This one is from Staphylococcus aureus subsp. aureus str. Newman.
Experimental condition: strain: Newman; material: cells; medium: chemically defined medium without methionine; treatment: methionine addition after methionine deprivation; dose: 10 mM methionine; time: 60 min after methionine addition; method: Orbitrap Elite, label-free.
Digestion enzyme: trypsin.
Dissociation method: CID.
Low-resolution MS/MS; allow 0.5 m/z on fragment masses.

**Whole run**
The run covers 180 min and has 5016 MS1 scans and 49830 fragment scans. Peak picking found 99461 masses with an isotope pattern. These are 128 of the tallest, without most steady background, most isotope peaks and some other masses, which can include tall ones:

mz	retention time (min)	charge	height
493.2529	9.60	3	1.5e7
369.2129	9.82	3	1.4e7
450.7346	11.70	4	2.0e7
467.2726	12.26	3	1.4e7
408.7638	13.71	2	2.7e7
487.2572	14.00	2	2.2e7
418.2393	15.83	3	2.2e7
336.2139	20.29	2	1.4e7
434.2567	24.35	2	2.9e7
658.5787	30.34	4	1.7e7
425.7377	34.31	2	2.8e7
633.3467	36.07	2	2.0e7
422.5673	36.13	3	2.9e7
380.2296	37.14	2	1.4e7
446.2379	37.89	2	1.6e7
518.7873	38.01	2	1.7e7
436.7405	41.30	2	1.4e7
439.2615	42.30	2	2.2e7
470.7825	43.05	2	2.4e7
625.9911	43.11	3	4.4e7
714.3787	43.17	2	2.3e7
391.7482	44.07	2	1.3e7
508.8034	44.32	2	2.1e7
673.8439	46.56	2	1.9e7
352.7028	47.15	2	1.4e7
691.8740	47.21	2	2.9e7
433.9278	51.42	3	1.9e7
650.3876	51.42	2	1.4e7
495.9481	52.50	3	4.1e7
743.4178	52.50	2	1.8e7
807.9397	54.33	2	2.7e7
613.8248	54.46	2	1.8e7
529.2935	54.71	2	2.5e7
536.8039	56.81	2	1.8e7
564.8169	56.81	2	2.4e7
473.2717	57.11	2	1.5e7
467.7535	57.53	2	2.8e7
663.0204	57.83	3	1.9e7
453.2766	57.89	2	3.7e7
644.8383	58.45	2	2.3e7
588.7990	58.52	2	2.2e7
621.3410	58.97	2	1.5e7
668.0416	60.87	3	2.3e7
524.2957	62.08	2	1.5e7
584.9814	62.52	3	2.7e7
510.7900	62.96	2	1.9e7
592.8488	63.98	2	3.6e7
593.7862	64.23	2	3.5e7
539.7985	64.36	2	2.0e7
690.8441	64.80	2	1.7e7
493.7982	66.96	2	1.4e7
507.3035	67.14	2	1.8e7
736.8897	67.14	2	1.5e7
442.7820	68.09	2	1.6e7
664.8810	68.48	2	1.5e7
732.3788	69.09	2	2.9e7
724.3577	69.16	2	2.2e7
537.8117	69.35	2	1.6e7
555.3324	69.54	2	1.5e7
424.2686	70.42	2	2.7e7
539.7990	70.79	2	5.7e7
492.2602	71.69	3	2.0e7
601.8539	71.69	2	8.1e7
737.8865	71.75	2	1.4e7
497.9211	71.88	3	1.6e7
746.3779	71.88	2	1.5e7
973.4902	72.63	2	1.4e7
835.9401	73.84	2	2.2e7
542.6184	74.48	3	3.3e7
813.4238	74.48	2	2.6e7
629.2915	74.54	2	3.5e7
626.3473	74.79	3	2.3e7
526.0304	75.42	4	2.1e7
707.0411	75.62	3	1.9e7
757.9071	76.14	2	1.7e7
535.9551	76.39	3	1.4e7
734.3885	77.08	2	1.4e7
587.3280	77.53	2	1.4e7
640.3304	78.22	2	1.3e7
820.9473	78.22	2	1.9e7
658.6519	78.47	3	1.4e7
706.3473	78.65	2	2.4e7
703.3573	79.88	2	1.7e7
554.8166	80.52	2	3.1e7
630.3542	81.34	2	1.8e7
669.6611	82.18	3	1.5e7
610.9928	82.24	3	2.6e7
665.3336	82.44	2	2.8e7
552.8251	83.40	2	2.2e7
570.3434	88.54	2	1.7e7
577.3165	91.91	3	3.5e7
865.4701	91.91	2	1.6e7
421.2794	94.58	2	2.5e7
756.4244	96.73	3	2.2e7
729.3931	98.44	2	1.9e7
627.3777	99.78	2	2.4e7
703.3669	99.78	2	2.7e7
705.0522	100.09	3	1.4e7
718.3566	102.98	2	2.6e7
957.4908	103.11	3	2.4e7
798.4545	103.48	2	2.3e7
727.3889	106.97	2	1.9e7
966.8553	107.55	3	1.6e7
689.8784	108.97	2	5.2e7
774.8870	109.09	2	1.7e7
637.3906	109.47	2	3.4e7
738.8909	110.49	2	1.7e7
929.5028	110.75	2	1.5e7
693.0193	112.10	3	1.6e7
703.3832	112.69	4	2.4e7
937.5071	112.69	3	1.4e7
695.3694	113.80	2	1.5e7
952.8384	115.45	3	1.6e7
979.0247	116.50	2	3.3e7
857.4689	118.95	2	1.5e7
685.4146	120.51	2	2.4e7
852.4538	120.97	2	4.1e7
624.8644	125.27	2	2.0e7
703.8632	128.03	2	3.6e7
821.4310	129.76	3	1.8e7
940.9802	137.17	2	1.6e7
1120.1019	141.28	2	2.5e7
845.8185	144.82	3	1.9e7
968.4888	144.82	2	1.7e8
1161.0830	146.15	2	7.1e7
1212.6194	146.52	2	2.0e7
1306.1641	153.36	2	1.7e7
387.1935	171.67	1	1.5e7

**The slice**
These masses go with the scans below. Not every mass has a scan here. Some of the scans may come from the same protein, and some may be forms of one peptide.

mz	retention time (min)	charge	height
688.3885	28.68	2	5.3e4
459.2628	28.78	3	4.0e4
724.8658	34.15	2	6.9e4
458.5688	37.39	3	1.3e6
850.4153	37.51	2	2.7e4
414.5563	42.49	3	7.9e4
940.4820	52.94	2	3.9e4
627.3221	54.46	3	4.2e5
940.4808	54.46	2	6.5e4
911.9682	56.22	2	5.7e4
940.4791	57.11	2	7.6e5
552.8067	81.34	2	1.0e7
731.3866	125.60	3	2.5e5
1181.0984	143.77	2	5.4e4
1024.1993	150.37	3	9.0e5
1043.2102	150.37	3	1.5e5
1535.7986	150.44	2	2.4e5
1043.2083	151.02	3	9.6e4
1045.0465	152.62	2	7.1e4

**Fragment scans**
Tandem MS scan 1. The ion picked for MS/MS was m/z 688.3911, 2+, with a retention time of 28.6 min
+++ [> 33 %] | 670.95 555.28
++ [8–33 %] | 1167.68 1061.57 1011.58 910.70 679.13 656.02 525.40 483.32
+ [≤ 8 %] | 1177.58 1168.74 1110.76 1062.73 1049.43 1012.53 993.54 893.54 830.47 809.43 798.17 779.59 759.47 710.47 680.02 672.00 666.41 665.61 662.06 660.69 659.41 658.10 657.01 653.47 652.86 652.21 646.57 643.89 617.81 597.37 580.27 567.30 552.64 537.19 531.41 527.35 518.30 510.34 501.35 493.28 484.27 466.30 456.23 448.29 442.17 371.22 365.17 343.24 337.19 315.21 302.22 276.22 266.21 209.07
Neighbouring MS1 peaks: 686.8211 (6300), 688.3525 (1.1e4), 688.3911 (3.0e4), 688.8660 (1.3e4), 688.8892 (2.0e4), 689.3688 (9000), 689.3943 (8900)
Suggested sequence: AHGVTTVLNPAPAK
Conf.: 0.99
Source protein: Ribokinase (rbsK, A0A0H3KDR5)
Peak annotations: 209.07: b2, 266.21: b3, 315.21: y3, 337.19: a4, 365.17: b4, 448.29: b5-18, 483.32: y5, 567.30: b6, 597.37: y6, 652.86: y13(2+), 666.41: b7, 679.13: precursor-18(2+), 710.47: y7, 779.59: b8, 809.43: y8, 910.70: y9, 993.54: y10-18, 1011.58: y10, 1012.53: y10 M+1, 1061.57: b11, 1062.73: b11 M+1, 1110.76: y11, 1167.68: y12, 1168.74: y12 M+1

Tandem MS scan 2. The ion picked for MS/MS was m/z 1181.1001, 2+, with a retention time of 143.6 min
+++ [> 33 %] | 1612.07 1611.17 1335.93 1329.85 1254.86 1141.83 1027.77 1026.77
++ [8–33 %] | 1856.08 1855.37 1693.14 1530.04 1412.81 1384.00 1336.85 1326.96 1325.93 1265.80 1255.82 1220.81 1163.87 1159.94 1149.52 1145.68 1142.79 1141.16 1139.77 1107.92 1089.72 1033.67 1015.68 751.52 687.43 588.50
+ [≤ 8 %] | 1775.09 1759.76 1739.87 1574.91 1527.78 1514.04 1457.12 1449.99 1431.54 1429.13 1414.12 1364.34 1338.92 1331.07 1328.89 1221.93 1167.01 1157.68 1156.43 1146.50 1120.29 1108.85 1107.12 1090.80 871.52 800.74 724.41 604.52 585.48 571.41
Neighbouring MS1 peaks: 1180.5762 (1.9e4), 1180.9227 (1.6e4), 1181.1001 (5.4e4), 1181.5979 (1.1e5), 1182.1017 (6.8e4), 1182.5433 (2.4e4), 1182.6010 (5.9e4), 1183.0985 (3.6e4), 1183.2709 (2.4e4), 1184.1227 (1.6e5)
Suggested sequence: VM(+15.99)LFDEPTSALDPELVNDVLK
Conf.: 0.99
Source protein: Amino acid ABC transporter, ATP-binding protein (NWMN_2311, A0A0H3KAA1)
Peak annotations: 588.50: y5, 604.52: b5-18, 687.43: y6, 751.52: b6, 800.74: y7, 1026.77: y9, 1027.77: y9 M+1, 1089.72: b10-18, 1090.80: b10-18 M+1, 1141.83: y10, 1142.79: y10 M+1, 1220.81: b11, 1221.93: b11 M+1, 1254.86: y11, 1255.82: y11 M+1, 1325.93: y12, 1326.96: y12 M+1, 1335.93: b12, 1336.85: b12 M+1, 1412.81: y13, 1514.04: y14, 1611.17: y15, 1612.07: y15 M+1

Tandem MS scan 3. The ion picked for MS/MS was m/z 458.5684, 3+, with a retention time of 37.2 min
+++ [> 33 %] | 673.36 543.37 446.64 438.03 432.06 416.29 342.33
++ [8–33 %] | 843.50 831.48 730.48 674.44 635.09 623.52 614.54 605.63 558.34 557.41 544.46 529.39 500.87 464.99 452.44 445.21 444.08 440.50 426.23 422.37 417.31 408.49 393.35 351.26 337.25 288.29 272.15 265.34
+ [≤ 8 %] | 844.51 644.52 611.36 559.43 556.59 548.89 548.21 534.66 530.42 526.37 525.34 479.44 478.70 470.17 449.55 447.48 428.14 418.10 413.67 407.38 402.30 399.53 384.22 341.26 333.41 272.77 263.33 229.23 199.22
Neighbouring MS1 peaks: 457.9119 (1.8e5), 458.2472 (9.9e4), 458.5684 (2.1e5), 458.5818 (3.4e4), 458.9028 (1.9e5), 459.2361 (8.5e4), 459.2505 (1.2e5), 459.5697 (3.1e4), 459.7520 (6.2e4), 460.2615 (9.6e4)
Suggested sequence: unassigned

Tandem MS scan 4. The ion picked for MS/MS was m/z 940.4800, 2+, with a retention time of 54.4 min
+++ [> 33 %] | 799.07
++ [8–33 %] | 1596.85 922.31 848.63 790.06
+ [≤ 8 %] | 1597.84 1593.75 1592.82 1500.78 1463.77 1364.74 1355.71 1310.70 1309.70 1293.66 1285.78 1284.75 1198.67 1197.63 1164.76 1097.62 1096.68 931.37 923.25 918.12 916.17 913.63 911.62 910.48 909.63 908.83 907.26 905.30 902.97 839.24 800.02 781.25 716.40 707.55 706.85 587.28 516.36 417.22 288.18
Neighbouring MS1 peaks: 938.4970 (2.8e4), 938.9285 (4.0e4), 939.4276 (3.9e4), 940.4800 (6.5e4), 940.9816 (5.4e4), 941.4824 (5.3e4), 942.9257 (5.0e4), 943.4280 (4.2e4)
Suggested sequence: ALVPSGASTGEH(+57.02)EAVELR
Conf.: 0.85
Source protein: Enolase (eno, A6QF85)
Peak annotations: 288.18: y2, 417.22: y3, 516.36: y4, 587.28: y5, 706.85: y13(2+), 716.40: y6, 790.06: y15-18(2+), 799.07: y15(2+), 848.63: y16(2+), 910.48: y7, 911.62: y7 M+1, 1096.68: y9, 1097.62: y9 M+1, 1197.63: y10, 1198.67: y10 M+1, 1284.75: y11, 1285.78: y11 M+1, 1293.66: b13, 1364.74: b14, 1463.77: b15, 1592.82: b16, 1593.75: b16 M+1, 1596.85: y15, 1597.84: y15 M+1

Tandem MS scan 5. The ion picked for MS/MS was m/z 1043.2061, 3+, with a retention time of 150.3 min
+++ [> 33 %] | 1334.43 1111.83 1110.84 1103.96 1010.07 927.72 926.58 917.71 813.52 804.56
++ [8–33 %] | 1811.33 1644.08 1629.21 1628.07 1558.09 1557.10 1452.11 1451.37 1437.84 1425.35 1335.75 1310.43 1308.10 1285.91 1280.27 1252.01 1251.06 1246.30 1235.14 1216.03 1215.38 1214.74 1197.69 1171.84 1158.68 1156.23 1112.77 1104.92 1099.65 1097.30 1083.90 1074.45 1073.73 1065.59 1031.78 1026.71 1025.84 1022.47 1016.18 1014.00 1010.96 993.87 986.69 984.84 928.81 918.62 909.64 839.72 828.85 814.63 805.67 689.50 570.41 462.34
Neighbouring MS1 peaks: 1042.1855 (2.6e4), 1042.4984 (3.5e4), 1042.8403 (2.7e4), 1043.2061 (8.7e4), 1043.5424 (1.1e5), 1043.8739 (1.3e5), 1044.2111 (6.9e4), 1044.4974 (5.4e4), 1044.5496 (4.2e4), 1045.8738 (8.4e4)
Suggested sequence: unidentified

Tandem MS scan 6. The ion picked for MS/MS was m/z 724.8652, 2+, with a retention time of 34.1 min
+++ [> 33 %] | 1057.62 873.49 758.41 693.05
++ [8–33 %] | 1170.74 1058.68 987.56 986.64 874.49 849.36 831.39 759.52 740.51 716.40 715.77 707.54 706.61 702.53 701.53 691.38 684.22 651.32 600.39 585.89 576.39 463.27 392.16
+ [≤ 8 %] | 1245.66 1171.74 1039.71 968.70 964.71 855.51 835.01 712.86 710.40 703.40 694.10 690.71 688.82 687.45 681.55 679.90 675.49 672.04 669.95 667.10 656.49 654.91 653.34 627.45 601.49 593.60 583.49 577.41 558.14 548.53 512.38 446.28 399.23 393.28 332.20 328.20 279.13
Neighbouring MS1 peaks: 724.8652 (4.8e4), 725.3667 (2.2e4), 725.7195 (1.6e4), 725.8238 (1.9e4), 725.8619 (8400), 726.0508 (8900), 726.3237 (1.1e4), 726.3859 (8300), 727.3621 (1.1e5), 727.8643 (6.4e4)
Suggested sequence: unassigned

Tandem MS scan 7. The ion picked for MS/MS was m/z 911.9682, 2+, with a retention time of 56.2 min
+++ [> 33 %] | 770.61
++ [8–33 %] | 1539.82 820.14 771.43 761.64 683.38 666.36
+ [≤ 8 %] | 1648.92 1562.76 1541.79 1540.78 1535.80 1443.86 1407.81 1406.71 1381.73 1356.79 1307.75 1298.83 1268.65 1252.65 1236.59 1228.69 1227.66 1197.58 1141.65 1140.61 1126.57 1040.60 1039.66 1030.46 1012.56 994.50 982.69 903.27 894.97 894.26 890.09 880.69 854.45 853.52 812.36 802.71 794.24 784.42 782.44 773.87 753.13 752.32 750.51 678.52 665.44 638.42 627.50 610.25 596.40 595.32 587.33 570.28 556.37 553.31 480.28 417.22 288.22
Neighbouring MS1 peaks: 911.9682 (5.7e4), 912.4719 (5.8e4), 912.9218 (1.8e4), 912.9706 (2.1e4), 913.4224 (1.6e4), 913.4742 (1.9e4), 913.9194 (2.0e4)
Against scan 4, this peptide measures about 57.02 Da lighter. The peaks in common include that scan's y2 and y5. Shifted by that mass: that scan's b15 to 1406.71, b16 to 1535.80, y7 to 853.52, y9 to 1039.66, y10 to 1140.61.
Suggested sequence: ALVPSGASTGEHEAVELR
Conf.: 0.99
Source protein: Enolase (eno, A6QF85)
Peak annotations: 288.22: y2, 587.33: y5, 665.44: b8-18, 666.36: b8-17, 678.52: y13(2+), 683.38: b8, 761.64: y15-18(2+), 770.61: y15(2+), 820.14: y16(2+), 853.52: y7, 854.45: y7 M+1, 903.27: precursor-18(2+), 1039.66: y9, 1040.60: y9 M+1, 1140.61: y10, 1141.65: y10 M+1, 1227.66: y11, 1228.69: y11 M+1, 1406.71: b15, 1535.80: b16, 1539.82: y15, 1540.78: y15 M+1, 1648.92: b17

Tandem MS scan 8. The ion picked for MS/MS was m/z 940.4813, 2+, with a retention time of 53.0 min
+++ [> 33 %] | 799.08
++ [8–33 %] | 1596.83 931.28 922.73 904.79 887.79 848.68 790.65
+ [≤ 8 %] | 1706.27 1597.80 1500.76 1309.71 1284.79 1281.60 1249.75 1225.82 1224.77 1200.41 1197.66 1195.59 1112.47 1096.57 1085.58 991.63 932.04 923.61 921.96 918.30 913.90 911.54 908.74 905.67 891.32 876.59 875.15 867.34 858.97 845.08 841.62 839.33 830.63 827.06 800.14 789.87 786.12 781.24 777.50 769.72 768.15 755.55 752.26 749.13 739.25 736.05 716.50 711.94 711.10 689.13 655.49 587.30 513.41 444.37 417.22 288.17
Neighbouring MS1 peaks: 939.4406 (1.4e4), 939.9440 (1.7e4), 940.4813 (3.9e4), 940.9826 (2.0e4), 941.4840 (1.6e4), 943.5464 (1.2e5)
Same precursor as scan 4. The peaks in common include that scan's y5, y6, y9, y10, y11, y15, y15(2+) and y16(2+).
Suggested sequence: ALVPSGASTGEH(+57.02)EAVELR
Conf.: 0.60
Alternatives: ALVPSGASTGE(+57.02)HEAVELR - 0.10
Source protein: Enolase (eno, A6QF85), if the peptide is right
Peak annotations under the best match: 288.17: y2, 417.22: y3, 587.30: y5, 655.49: a8, 716.50: y6, 799.08: y15(2+), 841.62: b10, 848.68: y16(2+), 904.79: y17(2+), 931.28: precursor-18(2+), 1096.57: y9, 1197.66: y10, 1284.79: y11, 1596.83: y15, 1597.80: y15 M+1

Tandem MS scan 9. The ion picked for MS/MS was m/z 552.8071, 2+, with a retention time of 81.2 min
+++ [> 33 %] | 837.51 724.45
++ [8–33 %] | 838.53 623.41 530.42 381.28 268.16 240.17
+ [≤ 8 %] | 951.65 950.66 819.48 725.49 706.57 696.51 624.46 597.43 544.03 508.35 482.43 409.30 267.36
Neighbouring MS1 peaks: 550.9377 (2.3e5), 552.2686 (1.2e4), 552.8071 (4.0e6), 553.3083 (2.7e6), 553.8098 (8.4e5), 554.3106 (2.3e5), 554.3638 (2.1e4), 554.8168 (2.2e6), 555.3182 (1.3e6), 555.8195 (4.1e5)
Suggested sequence: (+57.02)-PIITDVYAR
Conf.: 0.75
Source protein: Enolase (eno, A6QF85), if the peptide is right
Peak annotations: 240.17: a2, 268.16: b2, 381.28: b3, 409.30: y3, 482.43: b4, 508.35: y4, 544.03: precursor-18(2+), 597.43: b5, 623.41: y5, 624.46: y5 M+1, 696.51: b6, 724.45: y6, 725.49: y6 M+1, 819.48: y7-18, 837.51: y7, 838.53: y7 M+1, 950.66: y8, 951.65: y8 M+1

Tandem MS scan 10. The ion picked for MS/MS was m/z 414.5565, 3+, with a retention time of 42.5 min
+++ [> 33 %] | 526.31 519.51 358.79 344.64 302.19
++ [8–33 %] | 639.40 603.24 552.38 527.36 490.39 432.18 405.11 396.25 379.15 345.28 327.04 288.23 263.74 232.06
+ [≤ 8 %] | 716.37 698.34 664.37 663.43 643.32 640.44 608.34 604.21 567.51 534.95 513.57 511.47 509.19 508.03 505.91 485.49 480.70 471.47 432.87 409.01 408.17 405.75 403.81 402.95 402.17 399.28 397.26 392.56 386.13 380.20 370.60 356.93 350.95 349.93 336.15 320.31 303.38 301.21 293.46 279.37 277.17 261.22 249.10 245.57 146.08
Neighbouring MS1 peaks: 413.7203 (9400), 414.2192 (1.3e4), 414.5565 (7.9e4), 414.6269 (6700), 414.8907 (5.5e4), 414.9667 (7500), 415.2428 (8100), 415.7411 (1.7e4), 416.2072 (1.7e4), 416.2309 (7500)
Suggested sequence: SHHQLIFFGR
Conf.: 0.99
Source protein: Endonuclease III (nth, A0A0H3KGH8)
Peak annotations: 232.06: y2, 263.74: y4(2+), 302.19: b5(2+), 358.79: b6(2+), 379.15: y3, 380.20: y3 M+1, 432.18: b7(2+), 526.31: y4, 527.36: y4 M+1, 603.24: b5, 604.21: b5 M+1, 639.40: y5, 640.44: y5 M+1, 716.37: b6

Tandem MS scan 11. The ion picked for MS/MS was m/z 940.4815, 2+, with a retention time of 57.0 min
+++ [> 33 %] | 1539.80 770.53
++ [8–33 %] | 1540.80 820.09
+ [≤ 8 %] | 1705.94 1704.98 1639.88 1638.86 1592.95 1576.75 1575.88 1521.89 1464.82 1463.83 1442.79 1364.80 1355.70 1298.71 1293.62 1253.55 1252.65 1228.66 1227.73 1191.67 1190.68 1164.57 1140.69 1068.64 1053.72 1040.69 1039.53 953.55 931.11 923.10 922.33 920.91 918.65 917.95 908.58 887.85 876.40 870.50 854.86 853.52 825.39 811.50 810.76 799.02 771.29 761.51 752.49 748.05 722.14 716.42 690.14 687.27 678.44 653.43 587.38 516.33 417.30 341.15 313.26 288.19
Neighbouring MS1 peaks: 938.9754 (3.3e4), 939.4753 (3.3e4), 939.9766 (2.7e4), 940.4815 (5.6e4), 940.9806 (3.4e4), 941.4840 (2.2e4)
Same precursor as scan 4, but 3 min later. A modification may sit on another residue here, which would move the fragments between the two sites. Shared peaks include scan 4's b13, b15, b16, y2, y3, y4, y5 and y6.
Suggested sequence: (+57.02)-ALVPSGASTGEHEAVELR
Conf.: 0.90
Source protein: Enolase (eno, A6QF85)
Peak annotations: 288.19: y2, 341.15: b3, 417.30: y3, 516.33: y4, 587.38: y5, 678.44: y13(2+), 716.42: y6, 761.51: y15-18(2+), 770.53: y15(2+), 820.09: y16(2+), 853.52: y7, 870.50: a10, 876.40: y17(2+), 1039.53: y9, 1040.69: y9 M+1, 1140.69: y10, 1164.57: b12, 1227.73: y11, 1228.66: y11 M+1, 1293.62: b13, 1355.70: y13, 1442.79: y14, 1463.83: b15, 1464.82: b15 M+1, 1521.89: y15-18, 1539.80: y15, 1540.80: y15 M+1, 1592.95: b16, 1638.86: y16, 1639.88: y16 M+1

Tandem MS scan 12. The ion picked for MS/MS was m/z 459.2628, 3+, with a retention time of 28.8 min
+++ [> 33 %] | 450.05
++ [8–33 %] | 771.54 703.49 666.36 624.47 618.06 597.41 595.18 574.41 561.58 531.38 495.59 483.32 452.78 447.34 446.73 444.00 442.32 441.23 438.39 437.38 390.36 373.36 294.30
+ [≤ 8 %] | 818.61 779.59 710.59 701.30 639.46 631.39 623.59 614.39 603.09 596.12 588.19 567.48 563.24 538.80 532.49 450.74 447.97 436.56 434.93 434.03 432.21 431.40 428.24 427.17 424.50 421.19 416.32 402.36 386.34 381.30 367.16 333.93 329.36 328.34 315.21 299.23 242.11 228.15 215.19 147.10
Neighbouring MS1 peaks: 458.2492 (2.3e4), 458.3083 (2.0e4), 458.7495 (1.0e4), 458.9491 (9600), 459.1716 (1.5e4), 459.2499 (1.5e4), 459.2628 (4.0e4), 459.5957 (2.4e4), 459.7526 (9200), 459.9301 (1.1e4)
Same neutral mass as scan 1, in a different charge state and at about the same time. Shared peaks include that scan's b7, b8, y3, y5 and y6.
Suggested sequence: AHGVTTVLNPAPAK
Conf.: 0.98
Source protein: Ribokinase (rbsK, A0A0H3KDR5)
Peak annotations: 147.10: y1, 315.21: y3, 386.34: y4, 390.36: b8(2+), 438.39: b9-18(2+) or a5, 483.32: y5, 495.59: b10(2+), 531.38: b11(2+), 597.41: y6, 666.36: b7, 779.59: b8

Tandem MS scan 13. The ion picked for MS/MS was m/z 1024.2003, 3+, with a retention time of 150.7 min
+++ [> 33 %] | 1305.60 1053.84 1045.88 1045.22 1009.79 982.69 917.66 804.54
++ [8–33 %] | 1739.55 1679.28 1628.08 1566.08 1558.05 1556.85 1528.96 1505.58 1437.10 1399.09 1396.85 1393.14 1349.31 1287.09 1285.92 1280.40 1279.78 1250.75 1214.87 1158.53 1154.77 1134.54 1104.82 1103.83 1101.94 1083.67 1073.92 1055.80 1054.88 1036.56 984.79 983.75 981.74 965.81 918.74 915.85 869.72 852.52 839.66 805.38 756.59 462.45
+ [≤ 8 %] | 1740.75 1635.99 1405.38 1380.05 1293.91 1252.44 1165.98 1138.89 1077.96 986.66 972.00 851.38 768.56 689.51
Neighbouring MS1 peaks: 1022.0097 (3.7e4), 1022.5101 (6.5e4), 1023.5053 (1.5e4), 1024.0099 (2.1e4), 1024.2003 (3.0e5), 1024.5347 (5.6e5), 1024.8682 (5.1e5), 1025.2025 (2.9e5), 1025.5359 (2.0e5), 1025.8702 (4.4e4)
Suggested sequence: AVENVNEIIAPEIIEGEFSVLDQVSIDK
Conf.: 0.99
Source protein: Enolase (eno, A6QF85)
Peak annotations: 462.45: y4, 689.51: y6, 756.59: b7, 804.54: y7, 805.38: y7 M+1, 852.52: b8-17, 869.72: b8, 917.66: y8, 918.74: y8 M+1, 965.81: b9-17, 982.69: b9, 983.75: b9 M+1, 1009.79: y18(2+), 1045.22: y19(2+), 1053.84: b10, 1054.88: b10 M+1, 1077.96: b20(2+), 1101.94: y20(2+), 1103.83: y10, 1104.82: y10 M+1, 1134.54: b21(2+), 1158.53: y21(2+), 1250.75: y11, 1279.78: b12 or y23(2+), 1305.60: b24(2+), 1380.05: y12, 1393.14: b13, 1405.38: b26(2+), 1437.10: y13, 1566.08: y14, 1679.28: y15

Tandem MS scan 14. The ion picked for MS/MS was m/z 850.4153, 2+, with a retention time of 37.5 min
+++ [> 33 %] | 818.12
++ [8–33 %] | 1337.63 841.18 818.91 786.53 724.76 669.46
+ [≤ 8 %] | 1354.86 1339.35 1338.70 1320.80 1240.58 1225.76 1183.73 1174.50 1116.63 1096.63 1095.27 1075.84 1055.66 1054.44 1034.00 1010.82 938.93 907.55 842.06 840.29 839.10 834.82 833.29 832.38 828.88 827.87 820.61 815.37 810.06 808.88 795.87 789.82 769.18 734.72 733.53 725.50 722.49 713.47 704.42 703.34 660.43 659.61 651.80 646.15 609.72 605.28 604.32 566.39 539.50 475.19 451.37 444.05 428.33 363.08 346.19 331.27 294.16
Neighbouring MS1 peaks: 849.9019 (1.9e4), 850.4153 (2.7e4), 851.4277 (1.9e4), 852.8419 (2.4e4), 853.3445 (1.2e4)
Suggested sequence: YAQPGETLHVEEAQK
Conf.: 0.99
Source protein: Ribokinase (rbsK, A0A0H3KDR5)
Peak annotations: 604.32: y5, 605.28: y5 M+1, 669.46: y12(2+), 703.34: y6, 724.76: y13-18(2+) or y13-17(2+), 832.38: a8, 840.29: y7, 841.18: precursor-18(2+), 1054.44: y9, 1096.63: b10, 1337.63: y12, 1338.70: y12 M+1

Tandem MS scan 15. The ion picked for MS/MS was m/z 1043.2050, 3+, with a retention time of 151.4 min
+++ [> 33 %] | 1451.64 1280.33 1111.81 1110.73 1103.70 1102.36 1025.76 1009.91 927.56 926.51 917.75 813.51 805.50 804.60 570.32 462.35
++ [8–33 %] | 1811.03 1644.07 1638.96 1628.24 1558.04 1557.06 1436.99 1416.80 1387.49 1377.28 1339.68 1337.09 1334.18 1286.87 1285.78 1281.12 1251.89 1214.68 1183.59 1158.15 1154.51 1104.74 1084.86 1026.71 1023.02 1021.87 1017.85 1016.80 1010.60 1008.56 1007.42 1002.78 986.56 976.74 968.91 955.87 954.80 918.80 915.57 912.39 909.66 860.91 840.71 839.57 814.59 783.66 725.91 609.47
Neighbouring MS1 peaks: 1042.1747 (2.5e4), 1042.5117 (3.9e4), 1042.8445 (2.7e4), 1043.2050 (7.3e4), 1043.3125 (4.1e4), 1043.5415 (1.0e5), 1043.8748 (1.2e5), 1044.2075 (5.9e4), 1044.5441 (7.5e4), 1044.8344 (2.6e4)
Suggested sequence: (+57.02)-AVENVNEIIAPEIIEGEFSVLDQVSIDK
Conf.: 0.40
Source protein: Enolase (eno, A6QF85), if the peptide is right
Peak annotations: 462.35: y4, 570.32: b5, 783.66: y14(2+), 804.60: y7, 805.50: y7 M+1, 813.51: b7, 814.59: b7 M+1, 917.75: y8, 918.80: y8 M+1, 926.51: b8, 927.56: b8 M+1, 1009.91: y18(2+), 1016.80: y9, 1103.70: y10, 1104.74: y10 M+1, 1110.73: b10, 1111.81: b10 M+1, 1158.15: y21(2+), 1334.18: b24(2+), 1377.28: b25(2+) or y25-18(2+), 1436.99: y13

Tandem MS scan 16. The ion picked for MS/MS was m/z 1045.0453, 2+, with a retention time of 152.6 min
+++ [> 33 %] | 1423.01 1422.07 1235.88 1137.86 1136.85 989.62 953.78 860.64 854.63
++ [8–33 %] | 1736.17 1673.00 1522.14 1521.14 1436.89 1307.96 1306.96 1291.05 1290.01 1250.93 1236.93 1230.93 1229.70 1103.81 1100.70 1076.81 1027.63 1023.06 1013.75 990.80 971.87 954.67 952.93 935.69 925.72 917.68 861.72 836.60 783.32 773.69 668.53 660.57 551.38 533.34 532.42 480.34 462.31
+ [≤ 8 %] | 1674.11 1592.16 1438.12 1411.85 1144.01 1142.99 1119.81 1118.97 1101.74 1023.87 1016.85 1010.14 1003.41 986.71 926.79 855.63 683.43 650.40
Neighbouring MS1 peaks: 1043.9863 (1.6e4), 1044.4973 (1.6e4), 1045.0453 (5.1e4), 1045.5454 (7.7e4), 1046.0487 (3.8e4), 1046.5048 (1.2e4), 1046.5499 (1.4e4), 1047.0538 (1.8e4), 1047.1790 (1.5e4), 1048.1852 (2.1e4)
Suggested sequence: APEIIEGEFSVLDQVSIDK
Conf.: 0.40
Source protein: Enolase (eno, A6QF85), if the peptide is right
Peak annotations: 462.31: y4, 783.32: y14(2+), 917.68: y8, 986.71: b9, 1103.81: y10, 1436.89: y13

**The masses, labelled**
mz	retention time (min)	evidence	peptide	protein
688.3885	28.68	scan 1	AHGVTTVLNPAPAK	rbsK
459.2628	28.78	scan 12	AHGVTTVLNPAPAK	rbsK
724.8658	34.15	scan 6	not assigned	-
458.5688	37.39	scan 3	not assigned	-
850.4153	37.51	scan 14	YAQPGETLHVEEAQK	rbsK
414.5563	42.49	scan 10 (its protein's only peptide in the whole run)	SHHQLIFFGR	nth (rests on one peptide)
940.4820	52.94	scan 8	ALVPSGASTGEH(+57.02)EAVELR (uncertain)	eno, if the peptide is right
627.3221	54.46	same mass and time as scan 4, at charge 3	ALVPSGASTGEH(+57.02)EAVELR	eno
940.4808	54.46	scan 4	ALVPSGASTGEH(+57.02)EAVELR	eno
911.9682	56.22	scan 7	ALVPSGASTGEHEAVELR	eno
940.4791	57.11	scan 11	(+57.02)-ALVPSGASTGEHEAVELR	eno
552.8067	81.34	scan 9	(+57.02)-PIITDVYAR (uncertain)	eno, if the peptide is right
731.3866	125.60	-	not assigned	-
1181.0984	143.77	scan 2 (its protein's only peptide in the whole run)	VM(+15.99)LFDEPTSALDPELVNDVLK	Amino acid ABC transporter, ATP-binding protein (A0A0H3KAA1) (rests on one peptide)
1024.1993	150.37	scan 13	AVENVNEIIAPEIIEGEFSVLDQVSIDK	eno
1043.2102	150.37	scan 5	not assigned	-
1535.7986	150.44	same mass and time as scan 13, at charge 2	AVENVNEIIAPEIIEGEFSVLDQVSIDK	eno
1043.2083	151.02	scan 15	(+57.02)-AVENVNEIIAPEIIEGEFSVLDQVSIDK (only a guess)	eno, if the peptide is right
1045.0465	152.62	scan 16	APEIIEGEFSVLDQVSIDK (only a guess)	eno, if the peptide is right

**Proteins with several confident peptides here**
- Scans 1, 12 and 14: 2 peptides of Ribokinase (rbsK, A0A0H3KDR5). These scans cover residues 22-36 and 157-170 of its 304 residues.
- Scans 4, 7, 11 and 13: 2 peptides of Enolase (eno, A6QF85). These scans cover residues 35-52 and 67-94 of its 434 residues. Scans 8, 9, 15 and 16 may belong here too.